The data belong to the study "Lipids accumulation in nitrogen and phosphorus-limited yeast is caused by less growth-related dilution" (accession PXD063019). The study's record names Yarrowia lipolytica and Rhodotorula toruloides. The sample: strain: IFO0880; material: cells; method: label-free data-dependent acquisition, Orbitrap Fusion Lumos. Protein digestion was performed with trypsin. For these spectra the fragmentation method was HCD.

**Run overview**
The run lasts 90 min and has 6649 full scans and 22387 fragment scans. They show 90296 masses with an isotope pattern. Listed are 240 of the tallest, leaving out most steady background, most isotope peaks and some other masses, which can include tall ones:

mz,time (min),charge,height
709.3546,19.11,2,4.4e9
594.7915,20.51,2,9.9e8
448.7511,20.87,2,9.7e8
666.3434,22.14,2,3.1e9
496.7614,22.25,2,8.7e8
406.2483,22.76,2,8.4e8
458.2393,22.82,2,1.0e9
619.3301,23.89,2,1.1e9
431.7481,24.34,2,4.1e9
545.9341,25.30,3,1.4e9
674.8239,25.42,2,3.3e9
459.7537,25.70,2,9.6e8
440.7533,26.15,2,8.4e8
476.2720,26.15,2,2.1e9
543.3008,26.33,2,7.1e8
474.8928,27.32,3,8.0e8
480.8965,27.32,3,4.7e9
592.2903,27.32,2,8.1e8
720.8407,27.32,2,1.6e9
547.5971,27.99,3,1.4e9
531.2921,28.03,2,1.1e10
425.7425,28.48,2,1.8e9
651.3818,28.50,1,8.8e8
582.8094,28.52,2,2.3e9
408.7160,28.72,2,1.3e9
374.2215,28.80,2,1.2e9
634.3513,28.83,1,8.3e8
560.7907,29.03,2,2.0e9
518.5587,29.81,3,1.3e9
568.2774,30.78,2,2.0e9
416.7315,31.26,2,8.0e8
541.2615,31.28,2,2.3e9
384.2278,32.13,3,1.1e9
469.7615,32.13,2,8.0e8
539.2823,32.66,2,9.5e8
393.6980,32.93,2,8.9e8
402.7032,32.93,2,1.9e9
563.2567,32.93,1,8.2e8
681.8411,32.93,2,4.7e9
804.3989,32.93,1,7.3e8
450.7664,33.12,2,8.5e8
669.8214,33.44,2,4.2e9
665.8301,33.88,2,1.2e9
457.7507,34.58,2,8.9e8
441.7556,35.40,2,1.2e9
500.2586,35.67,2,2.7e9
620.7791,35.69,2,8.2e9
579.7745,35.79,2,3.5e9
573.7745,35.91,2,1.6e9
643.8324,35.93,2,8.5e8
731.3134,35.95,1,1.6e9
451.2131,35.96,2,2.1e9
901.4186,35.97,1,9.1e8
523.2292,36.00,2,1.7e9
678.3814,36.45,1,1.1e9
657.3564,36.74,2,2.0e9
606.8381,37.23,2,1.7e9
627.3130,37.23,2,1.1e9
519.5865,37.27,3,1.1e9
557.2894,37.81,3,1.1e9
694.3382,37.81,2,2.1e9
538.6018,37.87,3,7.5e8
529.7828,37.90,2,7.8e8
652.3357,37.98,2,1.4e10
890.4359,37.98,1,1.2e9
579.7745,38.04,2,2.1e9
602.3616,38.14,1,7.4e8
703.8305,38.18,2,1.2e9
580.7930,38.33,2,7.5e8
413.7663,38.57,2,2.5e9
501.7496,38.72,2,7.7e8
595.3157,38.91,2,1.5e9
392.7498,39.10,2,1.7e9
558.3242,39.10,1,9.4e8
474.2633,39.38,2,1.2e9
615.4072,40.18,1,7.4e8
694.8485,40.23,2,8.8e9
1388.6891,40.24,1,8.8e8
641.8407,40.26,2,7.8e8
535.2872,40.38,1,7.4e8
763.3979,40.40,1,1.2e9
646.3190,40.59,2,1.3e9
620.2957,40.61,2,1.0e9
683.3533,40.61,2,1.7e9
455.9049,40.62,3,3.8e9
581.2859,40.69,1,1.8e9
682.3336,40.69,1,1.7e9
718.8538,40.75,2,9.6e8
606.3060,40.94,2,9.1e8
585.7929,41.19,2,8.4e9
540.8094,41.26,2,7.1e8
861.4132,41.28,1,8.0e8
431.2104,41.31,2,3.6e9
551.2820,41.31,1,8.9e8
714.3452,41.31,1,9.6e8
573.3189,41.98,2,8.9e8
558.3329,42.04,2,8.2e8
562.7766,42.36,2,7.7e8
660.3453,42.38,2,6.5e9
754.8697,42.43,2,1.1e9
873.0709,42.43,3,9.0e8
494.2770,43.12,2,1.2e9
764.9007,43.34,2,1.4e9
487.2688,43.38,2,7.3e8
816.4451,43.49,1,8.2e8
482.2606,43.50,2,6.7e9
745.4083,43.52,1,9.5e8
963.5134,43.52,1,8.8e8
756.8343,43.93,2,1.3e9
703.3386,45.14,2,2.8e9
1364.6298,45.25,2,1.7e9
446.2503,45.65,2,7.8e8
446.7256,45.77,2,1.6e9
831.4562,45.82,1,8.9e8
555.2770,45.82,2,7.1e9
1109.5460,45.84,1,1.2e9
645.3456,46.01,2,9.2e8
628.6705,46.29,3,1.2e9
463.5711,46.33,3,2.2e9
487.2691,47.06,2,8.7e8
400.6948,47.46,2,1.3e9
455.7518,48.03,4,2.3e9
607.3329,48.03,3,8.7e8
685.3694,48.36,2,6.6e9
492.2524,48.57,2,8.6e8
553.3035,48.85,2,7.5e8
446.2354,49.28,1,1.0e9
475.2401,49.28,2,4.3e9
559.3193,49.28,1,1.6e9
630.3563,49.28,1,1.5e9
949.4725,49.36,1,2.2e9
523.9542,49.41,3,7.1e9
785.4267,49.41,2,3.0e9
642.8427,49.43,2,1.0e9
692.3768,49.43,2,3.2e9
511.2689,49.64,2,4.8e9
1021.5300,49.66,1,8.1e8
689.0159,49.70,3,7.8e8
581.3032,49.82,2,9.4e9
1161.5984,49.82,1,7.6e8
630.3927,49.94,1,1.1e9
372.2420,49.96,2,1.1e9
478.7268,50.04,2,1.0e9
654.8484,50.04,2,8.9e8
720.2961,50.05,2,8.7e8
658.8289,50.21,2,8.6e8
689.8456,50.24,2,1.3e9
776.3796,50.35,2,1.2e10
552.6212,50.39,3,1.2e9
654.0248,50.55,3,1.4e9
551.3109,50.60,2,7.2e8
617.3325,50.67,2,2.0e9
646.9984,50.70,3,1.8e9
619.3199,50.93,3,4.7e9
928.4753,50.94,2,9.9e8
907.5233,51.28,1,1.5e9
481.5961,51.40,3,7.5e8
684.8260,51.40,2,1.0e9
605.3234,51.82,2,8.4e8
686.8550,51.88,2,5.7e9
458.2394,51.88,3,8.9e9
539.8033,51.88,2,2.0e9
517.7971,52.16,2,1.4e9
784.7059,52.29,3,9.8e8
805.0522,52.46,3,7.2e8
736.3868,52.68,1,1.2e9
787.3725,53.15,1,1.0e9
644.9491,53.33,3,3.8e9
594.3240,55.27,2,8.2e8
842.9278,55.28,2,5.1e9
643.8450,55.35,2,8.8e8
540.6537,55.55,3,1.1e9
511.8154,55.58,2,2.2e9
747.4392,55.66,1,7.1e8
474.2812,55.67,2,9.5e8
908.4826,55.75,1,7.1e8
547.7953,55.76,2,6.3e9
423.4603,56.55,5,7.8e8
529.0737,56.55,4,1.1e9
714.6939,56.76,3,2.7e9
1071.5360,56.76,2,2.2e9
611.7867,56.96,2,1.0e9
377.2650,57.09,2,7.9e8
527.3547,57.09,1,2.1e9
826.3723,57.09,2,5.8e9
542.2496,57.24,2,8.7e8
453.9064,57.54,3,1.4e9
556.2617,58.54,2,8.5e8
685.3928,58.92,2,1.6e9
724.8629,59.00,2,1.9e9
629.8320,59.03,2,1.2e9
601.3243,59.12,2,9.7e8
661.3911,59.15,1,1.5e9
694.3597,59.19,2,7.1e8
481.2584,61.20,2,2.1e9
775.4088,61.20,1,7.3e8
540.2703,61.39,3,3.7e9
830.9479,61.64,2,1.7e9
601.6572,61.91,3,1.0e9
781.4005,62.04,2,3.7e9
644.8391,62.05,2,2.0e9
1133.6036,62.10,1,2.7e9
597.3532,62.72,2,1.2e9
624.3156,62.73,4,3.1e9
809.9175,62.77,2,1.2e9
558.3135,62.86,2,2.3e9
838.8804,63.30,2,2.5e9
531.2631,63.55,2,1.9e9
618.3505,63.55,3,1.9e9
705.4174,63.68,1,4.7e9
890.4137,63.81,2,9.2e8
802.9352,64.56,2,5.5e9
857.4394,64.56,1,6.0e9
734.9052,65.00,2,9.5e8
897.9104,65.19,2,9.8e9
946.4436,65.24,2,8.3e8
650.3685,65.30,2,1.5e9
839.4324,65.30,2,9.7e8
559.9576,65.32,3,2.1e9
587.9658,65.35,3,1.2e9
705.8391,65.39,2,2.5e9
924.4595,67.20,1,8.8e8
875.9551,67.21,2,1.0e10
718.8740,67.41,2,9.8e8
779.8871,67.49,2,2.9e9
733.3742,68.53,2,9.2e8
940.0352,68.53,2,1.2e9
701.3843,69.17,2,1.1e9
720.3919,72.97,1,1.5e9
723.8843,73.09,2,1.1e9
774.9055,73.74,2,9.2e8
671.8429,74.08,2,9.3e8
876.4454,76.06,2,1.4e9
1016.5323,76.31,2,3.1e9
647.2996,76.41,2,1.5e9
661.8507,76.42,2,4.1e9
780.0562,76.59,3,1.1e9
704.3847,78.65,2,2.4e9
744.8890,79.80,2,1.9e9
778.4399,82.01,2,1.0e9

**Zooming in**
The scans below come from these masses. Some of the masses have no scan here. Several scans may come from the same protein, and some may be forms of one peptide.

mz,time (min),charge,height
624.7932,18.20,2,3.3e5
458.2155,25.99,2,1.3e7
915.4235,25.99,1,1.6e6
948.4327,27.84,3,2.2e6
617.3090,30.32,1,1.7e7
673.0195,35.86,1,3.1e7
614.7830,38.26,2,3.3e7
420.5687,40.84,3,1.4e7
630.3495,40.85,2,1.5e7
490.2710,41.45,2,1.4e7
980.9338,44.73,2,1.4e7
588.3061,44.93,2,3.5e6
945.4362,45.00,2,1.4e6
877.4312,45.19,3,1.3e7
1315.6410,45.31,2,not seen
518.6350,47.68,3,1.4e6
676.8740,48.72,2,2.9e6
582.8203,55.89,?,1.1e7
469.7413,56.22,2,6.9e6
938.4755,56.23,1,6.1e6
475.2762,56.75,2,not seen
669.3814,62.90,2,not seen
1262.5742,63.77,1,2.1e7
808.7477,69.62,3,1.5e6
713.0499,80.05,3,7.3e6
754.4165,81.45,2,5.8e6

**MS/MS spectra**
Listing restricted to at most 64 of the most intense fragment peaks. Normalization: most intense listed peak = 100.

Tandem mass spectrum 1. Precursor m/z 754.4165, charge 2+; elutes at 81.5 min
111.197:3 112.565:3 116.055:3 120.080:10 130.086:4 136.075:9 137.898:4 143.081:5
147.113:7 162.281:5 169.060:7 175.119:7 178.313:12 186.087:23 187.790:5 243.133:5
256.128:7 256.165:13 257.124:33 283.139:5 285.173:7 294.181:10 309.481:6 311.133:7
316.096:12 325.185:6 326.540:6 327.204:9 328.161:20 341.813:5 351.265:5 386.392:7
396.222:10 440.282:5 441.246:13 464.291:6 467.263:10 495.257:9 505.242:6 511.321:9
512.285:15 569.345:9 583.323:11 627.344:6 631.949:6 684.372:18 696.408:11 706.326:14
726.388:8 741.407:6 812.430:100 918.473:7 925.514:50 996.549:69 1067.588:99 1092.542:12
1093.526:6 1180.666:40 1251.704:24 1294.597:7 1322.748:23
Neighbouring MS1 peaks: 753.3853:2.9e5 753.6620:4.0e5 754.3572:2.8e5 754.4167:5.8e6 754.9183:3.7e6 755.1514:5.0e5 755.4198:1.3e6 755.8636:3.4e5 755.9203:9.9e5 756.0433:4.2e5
Leading candidate: GQAALAALGAGYGLFK
Confidence: 0.99
Protein: RHTO0S02e09582g1_1 (RHTO0S_02e09582g, A0A061AHG4)
Assigned peaks:
m/z 120.080: imm(F)
m/z 130.086: y1-17
m/z 136.075: imm(Y)
m/z 143.081: internal AA
m/z 147.113: y1
m/z 169.060: b2-17
m/z 186.087: b2
m/z 256.165: internal AAL
m/z 257.124: b3
m/z 294.181: y2
m/z 311.133: b4-17
m/z 327.204: internal AALA
m/z 328.161: b4
m/z 441.246: b5
m/z 464.291: y4
m/z 495.257: b6-17
m/z 512.285: b6
m/z 583.323: b7
m/z 627.344: y5
m/z 684.372: y6
m/z 696.408: b8
m/z 812.430: y8
m/z 925.514: y9
m/z 996.549: y10
m/z 1067.588: y11
m/z 1180.666: y12
m/z 1251.704: y13
m/z 1322.748: y14

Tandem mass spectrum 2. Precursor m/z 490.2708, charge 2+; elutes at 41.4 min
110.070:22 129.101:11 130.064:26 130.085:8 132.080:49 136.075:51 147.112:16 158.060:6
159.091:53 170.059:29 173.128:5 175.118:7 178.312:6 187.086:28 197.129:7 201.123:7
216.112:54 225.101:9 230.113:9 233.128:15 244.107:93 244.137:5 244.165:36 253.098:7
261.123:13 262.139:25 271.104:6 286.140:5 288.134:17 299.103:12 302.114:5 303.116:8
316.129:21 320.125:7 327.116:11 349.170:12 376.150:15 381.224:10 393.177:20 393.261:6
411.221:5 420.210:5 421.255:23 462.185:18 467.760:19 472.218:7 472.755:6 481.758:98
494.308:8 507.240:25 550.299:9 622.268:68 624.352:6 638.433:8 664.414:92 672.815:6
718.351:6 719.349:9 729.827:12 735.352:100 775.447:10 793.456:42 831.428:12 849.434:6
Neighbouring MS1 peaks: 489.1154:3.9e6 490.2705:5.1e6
Leading candidate: WEGLLHPK
Confidence: 0.99
Protein: Proteophosphoglycan ppg4 (Rt10032_c03g1475, A0A511KAR4)
Assigned peaks:
m/z 110.070: imm(H)
m/z 129.101: y1-18
m/z 130.085: y1-17
m/z 147.112: y1
m/z 159.091: imm(W)
m/z 244.165: y2
m/z 288.134: a2
m/z 316.129: b2
m/z 381.224: y3
m/z 421.255: internal GLLH
m/z 481.758: precursor-17(2+)
m/z 494.308: y4
m/z 664.414: y6
m/z 775.447: y7-18
m/z 793.456: y7

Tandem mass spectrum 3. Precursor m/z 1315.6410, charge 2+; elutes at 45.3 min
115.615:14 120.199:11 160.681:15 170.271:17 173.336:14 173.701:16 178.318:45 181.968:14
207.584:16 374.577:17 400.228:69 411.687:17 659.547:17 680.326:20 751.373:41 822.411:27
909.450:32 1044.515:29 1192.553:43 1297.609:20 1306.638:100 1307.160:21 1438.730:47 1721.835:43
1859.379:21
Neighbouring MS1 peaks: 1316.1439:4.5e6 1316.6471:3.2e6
Leading candidate: EIASAAHAASPADTPGQLASTAPDGPAR
Confidence: 0.90
Protein: Auxin efflux carrier (AAT19DRAFT_14590, A0A2T0A8A0)
Assigned peaks:
m/z 400.228: y4
m/z 680.326: b7
m/z 751.373: b8
m/z 822.411: b9
m/z 909.450: b10
m/z 1044.515: y22(2+)
m/z 1192.553: b13
m/z 1306.638: precursor-18(2+)
m/z 1438.730: y15
m/z 1721.835: y18

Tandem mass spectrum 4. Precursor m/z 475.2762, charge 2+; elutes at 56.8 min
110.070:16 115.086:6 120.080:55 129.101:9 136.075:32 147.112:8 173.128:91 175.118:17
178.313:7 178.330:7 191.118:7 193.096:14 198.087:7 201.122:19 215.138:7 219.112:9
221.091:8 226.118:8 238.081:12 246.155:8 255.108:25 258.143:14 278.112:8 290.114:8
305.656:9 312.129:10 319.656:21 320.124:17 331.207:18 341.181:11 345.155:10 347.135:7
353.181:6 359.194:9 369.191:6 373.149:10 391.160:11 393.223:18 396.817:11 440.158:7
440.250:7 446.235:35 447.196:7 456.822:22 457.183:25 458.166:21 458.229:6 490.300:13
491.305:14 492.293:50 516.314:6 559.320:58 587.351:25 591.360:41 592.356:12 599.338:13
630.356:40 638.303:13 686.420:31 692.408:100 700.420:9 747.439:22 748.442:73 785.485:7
Leading candidate: SGITVVFAR
Confidence: 0.80
Other contenders: SGLTVVFAR, 0.20
I/L variants: identical fragment masses.
Protein: RHTO0S08e06458g1_1 (RHTO0S_08e06458g, A0A061B1X1)
Assigned peaks (best match):
m/z 120.080: imm(F)
m/z 175.118: y1
m/z 246.155: y2
m/z 258.143: b3
m/z 341.181: b4-18
m/z 359.194: b4
m/z 393.223: y3
m/z 440.250: b5-18
m/z 492.293: y4
m/z 591.360: y5
m/z 692.408: y6

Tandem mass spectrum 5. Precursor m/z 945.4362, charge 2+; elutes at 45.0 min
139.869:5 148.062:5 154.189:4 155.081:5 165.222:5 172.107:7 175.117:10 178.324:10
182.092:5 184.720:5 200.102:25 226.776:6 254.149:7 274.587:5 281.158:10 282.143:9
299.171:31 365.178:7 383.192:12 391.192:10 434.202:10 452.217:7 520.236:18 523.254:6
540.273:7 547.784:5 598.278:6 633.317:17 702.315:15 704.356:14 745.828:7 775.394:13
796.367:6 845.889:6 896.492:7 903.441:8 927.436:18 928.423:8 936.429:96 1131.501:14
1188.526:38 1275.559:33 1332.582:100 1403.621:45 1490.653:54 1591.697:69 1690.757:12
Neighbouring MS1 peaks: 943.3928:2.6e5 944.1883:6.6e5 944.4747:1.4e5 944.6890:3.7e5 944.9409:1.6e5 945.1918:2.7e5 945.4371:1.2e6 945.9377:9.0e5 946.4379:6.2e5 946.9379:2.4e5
Leading candidate: QAVTSAGSGC[Nethylmaleimide]QAALESER
Confidence: 0.99
Protein: Thioredoxin reductase (AAT19DRAFT_9688, A0A2T0A2V4)
Assigned peaks:
m/z 172.107: a2
m/z 175.117: y1
m/z 182.092: b2-18
m/z 200.102: b2
m/z 281.158: b3-18
m/z 282.143: b3-17
m/z 299.171: b3
m/z 383.192: b4-17
m/z 391.192: y3
m/z 520.236: y4
m/z 540.273: b6-18
m/z 598.278: b7-17
m/z 633.317: y5
m/z 702.315: y13(2+)
m/z 704.356: y6
m/z 745.828: y14(2+)
m/z 775.394: y7
m/z 845.889: y16(2+)
m/z 903.441: y8
m/z 936.429: precursor-18(2+)
m/z 1131.501: y9
m/z 1188.526: y10
m/z 1275.559: y11
m/z 1332.582: y12
m/z 1403.621: y13
m/z 1490.653: y14
m/z 1591.697: y15
m/z 1690.757: y16

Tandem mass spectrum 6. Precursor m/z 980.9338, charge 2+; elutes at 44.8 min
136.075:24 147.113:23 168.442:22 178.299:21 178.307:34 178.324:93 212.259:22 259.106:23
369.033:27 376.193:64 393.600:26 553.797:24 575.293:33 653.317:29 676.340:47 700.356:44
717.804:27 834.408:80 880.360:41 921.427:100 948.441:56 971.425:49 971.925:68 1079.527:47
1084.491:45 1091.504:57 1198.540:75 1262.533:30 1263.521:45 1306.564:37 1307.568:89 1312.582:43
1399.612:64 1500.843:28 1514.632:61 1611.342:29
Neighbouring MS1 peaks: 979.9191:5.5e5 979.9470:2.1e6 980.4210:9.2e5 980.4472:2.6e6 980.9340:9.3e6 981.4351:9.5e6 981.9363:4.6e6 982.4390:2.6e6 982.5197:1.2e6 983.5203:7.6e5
Leading candidate: EFGLDSNGGYSGTTAQSGGR
Confidence: 0.99
Protein: Uncharacterized protein (FGENESH: predicted gene_13.44, A0A0K3CN05)
Assigned peaks:
m/z 136.075: imm(Y)
m/z 259.106: b2-18
m/z 376.193: y4
m/z 575.293: y6
m/z 676.340: y7
m/z 834.408: y9
m/z 921.427: y10
m/z 971.925: precursor-18(2+)
m/z 1084.491: y11
m/z 1198.540: y13
m/z 1312.582: y14
m/z 1399.612: y15
m/z 1514.632: y16

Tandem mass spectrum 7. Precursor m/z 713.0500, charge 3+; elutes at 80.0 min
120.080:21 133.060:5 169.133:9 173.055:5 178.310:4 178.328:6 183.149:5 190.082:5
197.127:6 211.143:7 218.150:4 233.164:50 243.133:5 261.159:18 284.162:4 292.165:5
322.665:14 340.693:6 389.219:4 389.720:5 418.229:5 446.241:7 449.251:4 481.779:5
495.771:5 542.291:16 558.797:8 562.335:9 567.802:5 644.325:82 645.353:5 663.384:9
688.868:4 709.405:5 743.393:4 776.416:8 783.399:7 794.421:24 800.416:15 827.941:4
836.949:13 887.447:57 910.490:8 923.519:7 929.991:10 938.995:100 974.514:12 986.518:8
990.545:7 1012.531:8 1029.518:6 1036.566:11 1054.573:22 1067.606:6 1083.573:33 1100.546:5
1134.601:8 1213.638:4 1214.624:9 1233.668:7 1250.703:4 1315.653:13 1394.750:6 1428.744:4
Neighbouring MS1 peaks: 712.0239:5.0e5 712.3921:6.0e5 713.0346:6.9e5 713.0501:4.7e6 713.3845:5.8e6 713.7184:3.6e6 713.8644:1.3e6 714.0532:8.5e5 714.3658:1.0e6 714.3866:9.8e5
Leading candidate: IFPTLHLTMPVSGVPEAEAK
Confidence: 0.99
Protein: FGENESH: predicted gene_7.355 protein (FGENESH: predicted gene_7.355, A0A0K3CEG2)
Assigned peaks:
m/z 120.080: imm(F)
m/z 169.133: internal PV-28
m/z 197.127: internal PV
m/z 218.150: y2
m/z 233.164: a2
m/z 261.159: b2
m/z 284.162: internal PVS
m/z 322.665: y6(2+)
m/z 418.229: y4
m/z 449.251: internal PTLH
m/z 542.291: y11(2+)
m/z 562.335: internal PTLHL
m/z 644.325: y6
m/z 663.384: internal PTLHLT
m/z 688.868: b13-18(2+)
m/z 709.405: b6
m/z 743.393: y7
m/z 783.399: y15(2+)
m/z 800.416: y8
m/z 887.447: y9
m/z 929.991: y18-18(2+)
m/z 938.995: y18(2+)
m/z 986.518: y10
m/z 1012.531: y19(2+)
m/z 1036.566: b9-18
m/z 1054.573: b9
m/z 1083.573: y11
m/z 1214.624: y12
m/z 1250.703: b11
m/z 1315.653: y13
m/z 1394.750: b13
m/z 1428.744: y14

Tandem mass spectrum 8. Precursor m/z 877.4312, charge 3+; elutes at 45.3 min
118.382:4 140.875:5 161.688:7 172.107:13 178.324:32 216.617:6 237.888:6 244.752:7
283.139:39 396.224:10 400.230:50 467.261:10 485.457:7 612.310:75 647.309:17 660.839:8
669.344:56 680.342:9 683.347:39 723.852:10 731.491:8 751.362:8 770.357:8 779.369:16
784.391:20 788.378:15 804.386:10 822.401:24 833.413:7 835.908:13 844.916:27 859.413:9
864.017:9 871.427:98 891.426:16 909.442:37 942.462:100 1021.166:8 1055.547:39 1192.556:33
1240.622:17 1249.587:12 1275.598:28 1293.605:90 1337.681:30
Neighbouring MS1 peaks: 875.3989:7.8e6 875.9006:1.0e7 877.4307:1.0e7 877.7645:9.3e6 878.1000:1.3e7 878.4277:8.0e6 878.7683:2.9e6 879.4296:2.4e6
The same neutral mass as scan 3, at another charge and at about the same time. Shared peaks include that scan's b10, b13 and y4.
Leading candidate: EIASAAHAASPADTPGQLASTAPDGPAR
Confidence: 0.99
Protein: Auxin efflux carrier (AAT19DRAFT_14590, A0A2T0A8A0)
Assigned peaks:
m/z 172.107: y3(2+)
m/z 283.139: internal PGQ
m/z 396.224: internal PGQL
m/z 400.230: y4
m/z 467.261: internal PGQLA
m/z 612.310: y6
m/z 647.309: b14(2+)
m/z 669.344: y14(2+)
m/z 680.342: b7
m/z 683.347: y7
m/z 779.369: b17-18(2+)
m/z 784.391: y8
m/z 788.378: b17(2+)
m/z 835.908: b18-18(2+)
m/z 844.916: b18(2+)
m/z 871.427: y9
m/z 891.426: b10-18
m/z 909.442: b10
m/z 942.462: y10
m/z 1055.547: y11
m/z 1192.556: b13
m/z 1240.622: y13
m/z 1275.598: b14-18
m/z 1293.605: b14
m/z 1337.681: y14

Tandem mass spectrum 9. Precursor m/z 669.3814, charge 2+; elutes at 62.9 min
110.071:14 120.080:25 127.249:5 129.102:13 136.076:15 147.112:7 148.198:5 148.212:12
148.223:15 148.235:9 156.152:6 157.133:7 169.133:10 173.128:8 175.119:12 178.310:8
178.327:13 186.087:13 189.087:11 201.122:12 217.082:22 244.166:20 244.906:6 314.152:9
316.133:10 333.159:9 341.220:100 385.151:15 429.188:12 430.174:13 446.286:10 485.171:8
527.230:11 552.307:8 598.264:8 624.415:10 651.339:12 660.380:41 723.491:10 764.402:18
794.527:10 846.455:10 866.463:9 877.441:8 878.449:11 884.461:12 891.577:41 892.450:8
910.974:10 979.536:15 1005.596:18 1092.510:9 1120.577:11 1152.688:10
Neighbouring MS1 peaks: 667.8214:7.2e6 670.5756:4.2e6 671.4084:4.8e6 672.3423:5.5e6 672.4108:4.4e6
Leading candidate: QGFNPAVVAIPPK
Confidence: 0.99
Protein: phosphogluconate dehydrogenase (NADP(+)-dependent, decarboxylating) (FGENESH: predicted gene_13.140, A0A0K3CLC4)
Assigned peaks:
m/z 120.080: imm(F)
m/z 129.102: y1-18
m/z 147.112: y1
m/z 186.087: b2
m/z 244.166: y2
m/z 316.133: b3-17
m/z 333.159: b3
m/z 341.220: y3
m/z 429.188: b4-18
m/z 430.174: b4-17
m/z 446.286: y9(2+)
m/z 527.230: b5-17
m/z 598.264: b6-17
m/z 624.415: y6
m/z 660.380: precursor-18(2+)
m/z 794.527: y8
m/z 866.463: b9-18
m/z 884.461: b9
m/z 891.577: y9
m/z 979.536: b10-18
m/z 1005.596: y10
m/z 1152.688: y11

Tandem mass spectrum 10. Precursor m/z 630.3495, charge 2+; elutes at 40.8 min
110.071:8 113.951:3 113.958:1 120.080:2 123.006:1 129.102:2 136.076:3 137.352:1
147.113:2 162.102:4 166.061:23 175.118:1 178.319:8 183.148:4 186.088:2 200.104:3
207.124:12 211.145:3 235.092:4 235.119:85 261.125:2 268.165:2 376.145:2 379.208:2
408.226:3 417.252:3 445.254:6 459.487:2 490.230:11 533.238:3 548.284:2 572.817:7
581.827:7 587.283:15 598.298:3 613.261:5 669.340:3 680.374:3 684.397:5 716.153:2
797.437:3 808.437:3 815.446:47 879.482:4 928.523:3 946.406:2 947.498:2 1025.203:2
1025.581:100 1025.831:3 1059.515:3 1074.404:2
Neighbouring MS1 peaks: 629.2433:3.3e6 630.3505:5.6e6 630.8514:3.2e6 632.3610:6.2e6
Leading candidate: PHPIPGLMAQAK
Confidence: 0.99
Protein: Glycosyl transferase CAP10 domain-containing protein (AAT19DRAFT_10371, A0A2T0A0K5)
Assigned peaks:
m/z 110.071: imm(H)
m/z 129.102: y1-18
m/z 147.113: y1
m/z 183.148: internal PI-28
m/z 200.104: internal AQ
m/z 207.124: a2
m/z 211.145: internal PI
m/z 235.119: b2
m/z 268.165: internal IPG
m/z 408.226: y8(2+)
m/z 417.252: y4
m/z 445.254: b4
m/z 548.284: y5
m/z 581.827: y11(2+)
m/z 598.298: internal PGLMAQ
m/z 815.446: y8
m/z 928.523: y9
m/z 1025.581: y10

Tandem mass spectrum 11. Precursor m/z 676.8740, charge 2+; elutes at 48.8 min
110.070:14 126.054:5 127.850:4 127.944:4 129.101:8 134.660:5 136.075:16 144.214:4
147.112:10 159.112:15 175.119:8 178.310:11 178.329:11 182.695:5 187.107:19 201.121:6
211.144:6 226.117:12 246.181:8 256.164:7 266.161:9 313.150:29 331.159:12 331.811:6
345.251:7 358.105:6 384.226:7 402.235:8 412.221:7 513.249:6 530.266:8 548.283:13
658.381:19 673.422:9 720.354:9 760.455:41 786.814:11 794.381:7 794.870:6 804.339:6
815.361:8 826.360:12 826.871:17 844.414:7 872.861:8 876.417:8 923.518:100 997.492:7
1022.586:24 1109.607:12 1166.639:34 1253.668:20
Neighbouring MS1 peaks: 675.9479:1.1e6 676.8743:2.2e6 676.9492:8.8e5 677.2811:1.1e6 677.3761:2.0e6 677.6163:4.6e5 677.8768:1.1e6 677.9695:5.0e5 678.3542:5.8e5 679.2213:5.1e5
Leading candidate: VSGSVYSTNLVVK
Confidence: 0.99
Protein: BY PROTMAP: gi|472587548|gb|EMS25044.1| protein of GFA family [Rhodosporidium toruloides NP11] gi|647398596|emb|CDR42637.1| RHTO0S07e02432g1_1 [Rhodosporidium toruloides] (FGENESH: predicted gene_7.46, A0A0K3CH05)
Assigned peaks:
m/z 129.101: y1-18
m/z 136.075: imm(Y)
m/z 147.112: y1
m/z 159.112: a2
m/z 187.107: b2
m/z 226.117: b3-18
m/z 246.181: y2
m/z 313.150: b4-18
m/z 331.159: b4
m/z 345.251: y3
m/z 412.221: b5-18
m/z 673.422: y6
m/z 760.455: y7
m/z 923.518: y8
m/z 1022.586: y9
m/z 1109.607: y10
m/z 1166.639: y11
m/z 1253.668: y12

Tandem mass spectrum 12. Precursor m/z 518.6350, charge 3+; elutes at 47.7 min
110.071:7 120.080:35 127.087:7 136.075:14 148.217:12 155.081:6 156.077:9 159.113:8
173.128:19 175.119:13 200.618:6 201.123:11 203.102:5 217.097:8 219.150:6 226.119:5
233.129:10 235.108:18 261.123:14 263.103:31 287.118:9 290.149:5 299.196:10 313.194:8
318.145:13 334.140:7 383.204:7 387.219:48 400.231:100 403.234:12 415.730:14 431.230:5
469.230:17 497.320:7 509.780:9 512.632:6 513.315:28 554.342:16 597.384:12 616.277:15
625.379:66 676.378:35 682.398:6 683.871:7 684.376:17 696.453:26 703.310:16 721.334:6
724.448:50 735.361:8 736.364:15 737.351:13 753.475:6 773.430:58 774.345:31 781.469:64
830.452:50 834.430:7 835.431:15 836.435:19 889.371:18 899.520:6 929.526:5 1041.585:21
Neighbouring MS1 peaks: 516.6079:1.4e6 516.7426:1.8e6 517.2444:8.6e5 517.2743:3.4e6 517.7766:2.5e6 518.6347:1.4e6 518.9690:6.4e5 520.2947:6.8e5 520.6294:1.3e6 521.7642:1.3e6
Leading candidate: LRVQGAVGPYIPQR
Confidence: 0.99
Protein: Glycosyl transferase CAP10 domain-containing protein (AAT19DRAFT_10371, A0A2T0A0K5)
Assigned peaks:
m/z 127.087: b2-17(2+)
m/z 136.075: imm(Y)
m/z 155.081: internal GP
m/z 175.119: y1
m/z 200.618: y3(2+)
m/z 226.119: internal PQ
m/z 233.129: internal PY-28
m/z 261.123: internal PY
m/z 313.194: b6(2+)
m/z 318.145: internal GPY
m/z 383.204: y3-17
m/z 387.219: y6(2+)
m/z 400.231: y3
m/z 415.730: y7(2+)
m/z 431.230: internal GPYI
m/z 497.320: b4
m/z 512.632: precursor-18(3+)
m/z 513.315: y4
m/z 554.342: b5
m/z 597.384: a6
m/z 625.379: b6
m/z 676.378: y5
m/z 696.453: a7
m/z 724.448: b7
m/z 753.475: a8
m/z 773.430: y6
m/z 781.469: b8
m/z 830.452: y7
m/z 929.526: y8
m/z 1041.585: b10

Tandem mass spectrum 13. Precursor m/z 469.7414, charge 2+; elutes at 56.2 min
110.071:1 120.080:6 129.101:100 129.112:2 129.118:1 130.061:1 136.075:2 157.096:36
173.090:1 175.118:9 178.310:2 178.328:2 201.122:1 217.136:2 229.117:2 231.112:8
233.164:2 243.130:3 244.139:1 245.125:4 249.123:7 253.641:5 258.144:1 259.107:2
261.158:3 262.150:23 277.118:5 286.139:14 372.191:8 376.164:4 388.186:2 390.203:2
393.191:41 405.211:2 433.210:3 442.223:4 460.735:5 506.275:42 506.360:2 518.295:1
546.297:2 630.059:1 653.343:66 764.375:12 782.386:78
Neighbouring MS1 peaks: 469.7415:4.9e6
Leading candidate: GVEFLMSR
Confidence: 0.99
Protein: Glycosyl transferase CAP10 domain-containing protein (AAT19DRAFT_10371, A0A2T0A0K5)
Assigned peaks:
m/z 120.080: imm(F)
m/z 129.101: a2
m/z 129.112: imm(R)
m/z 157.096: b2
m/z 175.118: y1
m/z 201.122: internal VE-28
m/z 229.117: internal VE
m/z 233.164: internal FL-28
m/z 244.139: y2-18
m/z 245.125: y2-17
m/z 249.123: internal EF-28
m/z 253.641: y4(2+)
m/z 258.144: a3
m/z 259.107: internal EF-18
m/z 261.158: internal FL
m/z 262.150: y2
m/z 277.118: internal EF
m/z 286.139: b3
m/z 372.191: internal EFL-18
m/z 376.164: y3-17
m/z 390.203: internal EFL
m/z 393.191: y3
m/z 405.211: a4
m/z 433.210: b4
m/z 460.735: precursor-18(2+)
m/z 506.275: y4
m/z 518.295: a5
m/z 546.297: b5
m/z 653.343: y5
m/z 782.386: y6

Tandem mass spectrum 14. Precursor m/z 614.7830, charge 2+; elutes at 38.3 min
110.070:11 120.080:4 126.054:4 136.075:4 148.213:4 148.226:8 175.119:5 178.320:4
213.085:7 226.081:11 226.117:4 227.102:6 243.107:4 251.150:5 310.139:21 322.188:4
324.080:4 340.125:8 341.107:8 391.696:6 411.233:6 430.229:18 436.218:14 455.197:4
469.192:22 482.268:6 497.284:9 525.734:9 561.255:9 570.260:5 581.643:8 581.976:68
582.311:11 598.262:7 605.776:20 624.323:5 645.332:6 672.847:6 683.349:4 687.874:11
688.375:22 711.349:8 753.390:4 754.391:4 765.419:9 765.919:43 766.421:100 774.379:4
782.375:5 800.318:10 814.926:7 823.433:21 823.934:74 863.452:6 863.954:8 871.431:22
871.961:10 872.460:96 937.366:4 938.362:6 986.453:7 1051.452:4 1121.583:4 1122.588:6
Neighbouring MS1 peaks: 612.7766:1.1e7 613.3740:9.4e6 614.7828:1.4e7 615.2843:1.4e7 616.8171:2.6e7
Leading candidate: QNDPEYAHLAA
Confidence: 0.99
Protein: BY PROTMAP: gi|647401991|emb|CDR48298.1| RHTO0S17e00672g1_1 [Rhodosporidium toruloides] (FGENESH: predicted gene_13.122, A0A0K3CT76)
Assigned peaks:
m/z 110.070: imm(H)
m/z 136.075: imm(Y)
m/z 226.081: b2-17
m/z 243.107: b2
m/z 322.188: internal AHL
m/z 340.125: b3-18
m/z 341.107: b3-17
m/z 411.233: y4
m/z 436.218: y8(2+)
m/z 455.197: b4
m/z 469.192: b8-18(2+)
m/z 482.268: y5
m/z 525.734: b9-18(2+)
m/z 561.255: b10-18(2+)
m/z 570.260: b10(2+)
m/z 598.262: internal PEYAH
m/z 605.776: precursor-18(2+)
m/z 645.332: y6
m/z 774.379: y7
m/z 800.318: b7-18
m/z 871.431: y8
m/z 937.366: b8-18
m/z 938.362: b8-17
m/z 986.453: y9
m/z 1051.452: b9-17

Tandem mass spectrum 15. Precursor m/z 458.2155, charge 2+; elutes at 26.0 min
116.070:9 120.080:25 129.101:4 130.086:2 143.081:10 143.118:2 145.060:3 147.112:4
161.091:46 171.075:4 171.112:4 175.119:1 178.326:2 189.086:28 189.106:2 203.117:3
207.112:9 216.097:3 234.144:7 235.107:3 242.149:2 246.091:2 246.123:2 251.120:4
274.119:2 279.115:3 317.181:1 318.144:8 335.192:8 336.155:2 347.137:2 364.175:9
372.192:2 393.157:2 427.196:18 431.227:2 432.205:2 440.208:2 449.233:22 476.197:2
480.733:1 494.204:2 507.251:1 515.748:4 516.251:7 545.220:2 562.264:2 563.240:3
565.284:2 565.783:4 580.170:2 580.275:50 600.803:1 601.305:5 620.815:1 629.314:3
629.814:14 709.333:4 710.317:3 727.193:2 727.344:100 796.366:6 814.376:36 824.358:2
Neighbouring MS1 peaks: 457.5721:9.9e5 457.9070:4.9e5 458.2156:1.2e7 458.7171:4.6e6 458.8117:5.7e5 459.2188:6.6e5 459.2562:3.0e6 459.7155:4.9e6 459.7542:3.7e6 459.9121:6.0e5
Leading candidate: TSFMNTSK
Confidence: 0.99
Protein: RAS small monomeric GTPase Rab6 (Rt10032_c08g3525, A0A511KGL5)
Assigned peaks:
m/z 120.080: imm(F)
m/z 129.101: y1-18
m/z 130.086: y1-17
m/z 147.112: y1
m/z 161.091: a2
m/z 171.075: b2-18
m/z 189.086: b2
m/z 207.112: internal SF-28
m/z 216.097: internal NT
m/z 234.144: y2
m/z 235.107: internal SF
m/z 246.091: internal MN
m/z 251.120: internal FM-28
m/z 279.115: internal FM
m/z 317.181: y3-18
m/z 318.144: b3-18
m/z 335.192: y3
m/z 336.155: b3
m/z 347.137: internal MNT
m/z 364.175: y6(2+)
m/z 393.157: internal FMN
m/z 431.227: y4-18
m/z 432.205: y4-17
m/z 449.233: y4
m/z 494.204: internal FMNT
m/z 562.264: y5-18
m/z 580.275: y5
m/z 709.333: y6-18
m/z 710.317: y6-17
m/z 727.344: y6
m/z 796.366: y7-18
m/z 814.376: y7

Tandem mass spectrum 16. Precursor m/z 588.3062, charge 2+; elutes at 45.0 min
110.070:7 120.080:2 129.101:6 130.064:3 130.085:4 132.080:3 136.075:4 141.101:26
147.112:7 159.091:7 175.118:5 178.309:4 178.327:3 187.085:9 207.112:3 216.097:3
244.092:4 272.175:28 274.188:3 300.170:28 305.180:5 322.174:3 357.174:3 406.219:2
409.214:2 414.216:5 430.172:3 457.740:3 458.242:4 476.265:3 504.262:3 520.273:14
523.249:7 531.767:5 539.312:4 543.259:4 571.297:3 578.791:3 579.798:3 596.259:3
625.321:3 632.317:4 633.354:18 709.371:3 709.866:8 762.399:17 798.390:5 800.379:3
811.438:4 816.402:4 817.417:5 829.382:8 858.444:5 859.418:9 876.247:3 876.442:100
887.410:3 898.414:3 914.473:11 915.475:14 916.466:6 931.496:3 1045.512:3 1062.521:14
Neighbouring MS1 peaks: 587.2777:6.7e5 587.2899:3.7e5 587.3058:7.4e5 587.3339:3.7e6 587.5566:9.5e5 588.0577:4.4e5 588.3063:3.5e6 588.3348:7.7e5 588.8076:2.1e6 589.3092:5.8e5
Leading candidate: LWNELSQSAK
Confidence: 0.99
Protein: BY PROTMAP: gi|472588511|gb|EMS25983.1| ERCC4 domain containing protein [Rhodosporidium toruloides NP11] gi|647396303|emb|CDR38351.1| RHTO0S03e08548g1_1 [Rhodosporidium toruloides] (FGENESH: predicted gene_1.515, A0A0K3C4S7)
Assigned peaks:
m/z 129.101: y1-18
m/z 130.085: y1-17
m/z 147.112: y1
m/z 159.091: imm(W)
m/z 216.097: internal SQ
m/z 244.092: internal NE
m/z 272.175: a2
m/z 300.170: b2
m/z 305.180: y3
m/z 357.174: internal NEL
m/z 414.216: b3
m/z 430.172: internal WNE
m/z 520.273: y5
m/z 523.249: y9-17(2+)
m/z 531.767: y9(2+)
m/z 543.259: b4
m/z 579.798: precursor-17(2+)
m/z 633.354: y6
m/z 762.399: y7
m/z 858.444: y8-18
m/z 859.418: y8-17
m/z 876.442: y8
m/z 1045.512: y9-17
m/z 1062.521: y9

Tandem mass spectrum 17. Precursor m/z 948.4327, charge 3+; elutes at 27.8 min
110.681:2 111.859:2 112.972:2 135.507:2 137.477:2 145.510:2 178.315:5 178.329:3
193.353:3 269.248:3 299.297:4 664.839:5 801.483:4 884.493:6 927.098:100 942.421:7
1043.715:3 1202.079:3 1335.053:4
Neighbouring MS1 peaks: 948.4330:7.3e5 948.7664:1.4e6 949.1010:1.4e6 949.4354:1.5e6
Leading candidate: unassigned

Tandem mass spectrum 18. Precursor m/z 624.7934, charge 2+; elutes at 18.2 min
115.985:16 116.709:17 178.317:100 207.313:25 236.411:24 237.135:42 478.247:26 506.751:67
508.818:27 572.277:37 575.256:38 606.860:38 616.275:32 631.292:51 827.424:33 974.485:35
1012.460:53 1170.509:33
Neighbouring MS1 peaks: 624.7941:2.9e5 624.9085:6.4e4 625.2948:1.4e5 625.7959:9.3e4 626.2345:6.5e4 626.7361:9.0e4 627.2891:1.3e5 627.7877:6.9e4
Leading candidate: VHEGAHPVQGMS
Confidence: 0.99
Protein: BY PROTMAP: gi|472587548|gb|EMS25044.1| protein of GFA family [Rhodosporidium toruloides NP11] gi|647398596|emb|CDR42637.1| RHTO0S07e02432g1_1 [Rhodosporidium toruloides] (FGENESH: predicted gene_7.46, A0A0K3CH05)
Assigned peaks:
m/z 237.135: b2
m/z 478.247: b9(2+)
m/z 506.751: b10(2+)
m/z 572.277: b11(2+)
m/z 575.256: y11(2+)
m/z 616.275: precursor-17(2+)
m/z 631.292: b6
m/z 827.424: b8
m/z 1012.460: y10

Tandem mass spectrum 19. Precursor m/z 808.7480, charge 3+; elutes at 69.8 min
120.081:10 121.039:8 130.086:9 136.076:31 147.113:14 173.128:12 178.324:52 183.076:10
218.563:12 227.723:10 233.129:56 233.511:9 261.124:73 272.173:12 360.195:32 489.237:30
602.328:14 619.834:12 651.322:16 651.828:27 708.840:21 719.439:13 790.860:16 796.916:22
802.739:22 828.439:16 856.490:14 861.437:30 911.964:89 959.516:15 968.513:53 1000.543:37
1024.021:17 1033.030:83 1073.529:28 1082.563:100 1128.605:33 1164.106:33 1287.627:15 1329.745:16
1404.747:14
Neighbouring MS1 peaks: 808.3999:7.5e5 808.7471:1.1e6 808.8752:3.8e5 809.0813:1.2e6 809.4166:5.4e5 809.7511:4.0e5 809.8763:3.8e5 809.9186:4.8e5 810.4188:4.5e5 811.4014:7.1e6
Leading candidate: PYVELTETSYIQGSHGLTSTIK
Confidence: 0.99
Protein: BY PROTMAP: gi|647401991|emb|CDR48298.1| RHTO0S17e00672g1_1 [Rhodosporidium toruloides] (FGENESH: predicted gene_13.122, A0A0K3CT76)
Assigned peaks:
m/z 130.086: y1-17
m/z 136.076: imm(Y)
m/z 147.113: y1
m/z 233.129: a2
m/z 261.124: b2
m/z 360.195: b3
m/z 489.237: b4
m/z 602.328: b5
m/z 719.439: y7
m/z 796.916: y15(2+)
m/z 802.739: precursor-18(3+)
m/z 856.490: y8
m/z 861.437: y16(2+)
m/z 911.964: y17(2+)
m/z 959.516: y18-18(2+)
m/z 968.513: y18(2+)
m/z 1000.543: y10
m/z 1024.021: y19-18(2+)
m/z 1033.030: y19(2+)
m/z 1082.563: y20(2+)
m/z 1128.605: y11
m/z 1164.106: y21(2+)
m/z 1404.747: y13

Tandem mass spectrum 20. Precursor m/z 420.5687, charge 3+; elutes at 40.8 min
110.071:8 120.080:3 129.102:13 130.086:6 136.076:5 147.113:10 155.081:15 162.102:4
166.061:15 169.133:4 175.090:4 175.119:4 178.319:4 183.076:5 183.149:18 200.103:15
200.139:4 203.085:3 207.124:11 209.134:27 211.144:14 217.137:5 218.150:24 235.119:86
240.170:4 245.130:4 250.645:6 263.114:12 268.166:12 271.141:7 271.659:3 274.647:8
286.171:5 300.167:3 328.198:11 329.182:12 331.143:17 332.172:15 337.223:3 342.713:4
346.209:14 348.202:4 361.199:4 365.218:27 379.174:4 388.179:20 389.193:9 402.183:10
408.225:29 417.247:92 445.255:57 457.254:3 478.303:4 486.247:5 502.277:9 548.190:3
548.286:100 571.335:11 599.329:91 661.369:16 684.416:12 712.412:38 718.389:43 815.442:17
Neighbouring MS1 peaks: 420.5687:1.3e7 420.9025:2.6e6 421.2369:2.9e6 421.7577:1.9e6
Same neutral mass as scan 10, at another charge and at about the same time. Shared peaks include scan 10's b2, b4, y1, y4, y5, y8 and y8(2+).
Leading candidate: PHPIPGLMAQAK
Confidence: 0.99
Protein: Glycosyl transferase CAP10 domain-containing protein (AAT19DRAFT_10371, A0A2T0A0K5)
Assigned peaks:
m/z 110.071: imm(H)
m/z 129.102: y1-18
m/z 130.086: y1-17
m/z 147.113: y1
m/z 155.081: internal PG
m/z 175.090: internal MA-28
m/z 183.149: internal PI-28
m/z 200.103: internal AQ
m/z 200.139: y2-18
m/z 203.085: internal MA
m/z 207.124: a2
m/z 211.144: internal PI
m/z 217.137: internal LM-28
m/z 218.150: y2
m/z 235.119: b2
m/z 245.130: internal LM
m/z 268.166: internal IPG
m/z 271.141: internal AQA
m/z 271.659: b5(2+)
m/z 274.647: y5(2+)
m/z 300.167: b6(2+)
m/z 328.198: y3-18
m/z 329.182: y3-17
m/z 331.143: internal MAQ
m/z 332.172: b3
m/z 346.209: y3
m/z 348.202: internal HPI
m/z 365.218: internal PIPG
m/z 402.183: internal MAQA
m/z 408.225: y8(2+)
m/z 417.247: y4
m/z 445.255: b4
m/z 478.303: internal PIPGL
m/z 548.286: y5
m/z 571.335: a6
m/z 599.329: b6
m/z 661.369: y6
m/z 684.416: a7
m/z 712.412: b7
m/z 718.389: y7
m/z 815.442: y8

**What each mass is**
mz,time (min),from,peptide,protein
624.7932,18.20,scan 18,VHEGAHPVQGMS,BY PROTMAP: gi|472587548|gb|EMS25044.1| protein of GFA family [Rhodosporidium toruloides NP11] gi|647398596|emb|CDR42637.1| RHTO0S07e02432g1_1 [Rhodosporidium toruloides] (A0A0K3CH05)
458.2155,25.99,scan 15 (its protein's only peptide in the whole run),TSFMNTSK,RAS small monomeric GTPase Rab6 (A0A511KGL5) (rests on one peptide)
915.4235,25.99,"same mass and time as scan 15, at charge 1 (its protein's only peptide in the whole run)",TSFMNTSK,RAS small monomeric GTPase Rab6 (A0A511KGL5) (rests on one peptide)
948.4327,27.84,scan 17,no label,-
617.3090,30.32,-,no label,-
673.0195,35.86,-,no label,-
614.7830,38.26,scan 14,QNDPEYAHLAA,BY PROTMAP: gi|647401991|emb|CDR48298.1| RHTO0S17e00672g1_1 [Rhodosporidium toruloides] (A0A0K3CT76)
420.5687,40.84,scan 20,PHPIPGLMAQAK,Glycosyl transferase CAP10 domain-containing protein (A0A2T0A0K5)
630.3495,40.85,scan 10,PHPIPGLMAQAK,Glycosyl transferase CAP10 domain-containing protein (A0A2T0A0K5)
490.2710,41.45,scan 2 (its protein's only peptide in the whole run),WEGLLHPK,Proteophosphoglycan ppg4 (A0A511KAR4) (rests on one peptide)
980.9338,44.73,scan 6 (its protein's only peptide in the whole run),EFGLDSNGGYSGTTAQSGGR,Uncharacterized protein (A0A0K3CN05) (rests on one peptide)
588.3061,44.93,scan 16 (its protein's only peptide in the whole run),LWNELSQSAK,BY PROTMAP: gi|472588511|gb|EMS25983.1| ERCC4 domain containing protein [Rhodosporidium toruloides NP11] gi|647396303|emb|CDR38351.1| RHTO0S03e08548g1_1 [Rhodosporidium toruloides] (A0A0K3C4S7) (rests on one peptide)
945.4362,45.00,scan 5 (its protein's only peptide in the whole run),QAVTSAGSGC[Nethylmaleimide]QAALESER,Thioredoxin reductase (A0A2T0A2V4) (rests on one peptide)
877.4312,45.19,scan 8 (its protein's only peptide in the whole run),EIASAAHAASPADTPGQLASTAPDGPAR,Auxin efflux carrier (A0A2T0A8A0) (rests on one peptide)
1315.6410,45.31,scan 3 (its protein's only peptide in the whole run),EIASAAHAASPADTPGQLASTAPDGPAR,Auxin efflux carrier (A0A2T0A8A0) (rests on one peptide)
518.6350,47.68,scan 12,LRVQGAVGPYIPQR,Glycosyl transferase CAP10 domain-containing protein (A0A2T0A0K5)
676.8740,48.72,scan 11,VSGSVYSTNLVVK,BY PROTMAP: gi|472587548|gb|EMS25044.1| protein of GFA family [Rhodosporidium toruloides NP11] gi|647398596|emb|CDR42637.1| RHTO0S07e02432g1_1 [Rhodosporidium toruloides] (A0A0K3CH05)
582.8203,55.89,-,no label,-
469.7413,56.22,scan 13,GVEFLMSR,Glycosyl transferase CAP10 domain-containing protein (A0A2T0A0K5)
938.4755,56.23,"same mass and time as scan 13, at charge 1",GVEFLMSR,Glycosyl transferase CAP10 domain-containing protein (A0A2T0A0K5)
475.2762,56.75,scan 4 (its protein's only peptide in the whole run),SGITVVFAR (I or L uncertain),RHTO0S08e06458g1_1 (A0A061B1X1) (rests on one peptide)
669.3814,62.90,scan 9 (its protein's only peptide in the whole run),QGFNPAVVAIPPK,"phosphogluconate dehydrogenase (NADP(+)-dependent, decarboxylating) (A0A0K3CLC4) (rests on one peptide)"
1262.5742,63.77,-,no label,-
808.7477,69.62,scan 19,PYVELTETSYIQGSHGLTSTIK,BY PROTMAP: gi|647401991|emb|CDR48298.1| RHTO0S17e00672g1_1 [Rhodosporidium toruloides] (A0A0K3CT76)
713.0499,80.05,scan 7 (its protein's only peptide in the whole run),IFPTLHLTMPVSGVPEAEAK,FGENESH: predicted gene_7.355 protein (A0A0K3CEG2) (rests on one peptide)
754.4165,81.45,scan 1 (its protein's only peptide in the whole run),GQAALAALGAGYGLFK,RHTO0S02e09582g1_1 (A0A061AHG4) (rests on one peptide)

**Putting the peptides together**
- Scans 10, 12, 13 and 20: 3 peptides of Glycosyl transferase CAP10 domain-containing protein (AAT19DRAFT_10371, A0A2T0A0K5). These scans cover residues 174-187, 249-260 and 367-374 of its 792 residues.
- Scans 11 and 18: 2 peptides of BY PROTMAP: gi|472587548|gb|EMS25044.1| protein of GFA family [Rhodosporidium toruloides NP11] gi|647398596|emb|CDR42637.1| RHTO0S07e02432g1_1 [Rhodosporidium toruloides] (FGENESH: predicted gene_7.46, A0A0K3CH05). These scans cover residues 35-47 and 127-138 of its 138 residues.
- Scans 14 and 19: 2 peptides of BY PROTMAP: gi|647401991|emb|CDR48298.1| RHTO0S17e00672g1_1 [Rhodosporidium toruloides] (FGENESH: predicted gene_13.122, A0A0K3CT76). These scans cover residues 199-220 and 351-361 of its 378 residues.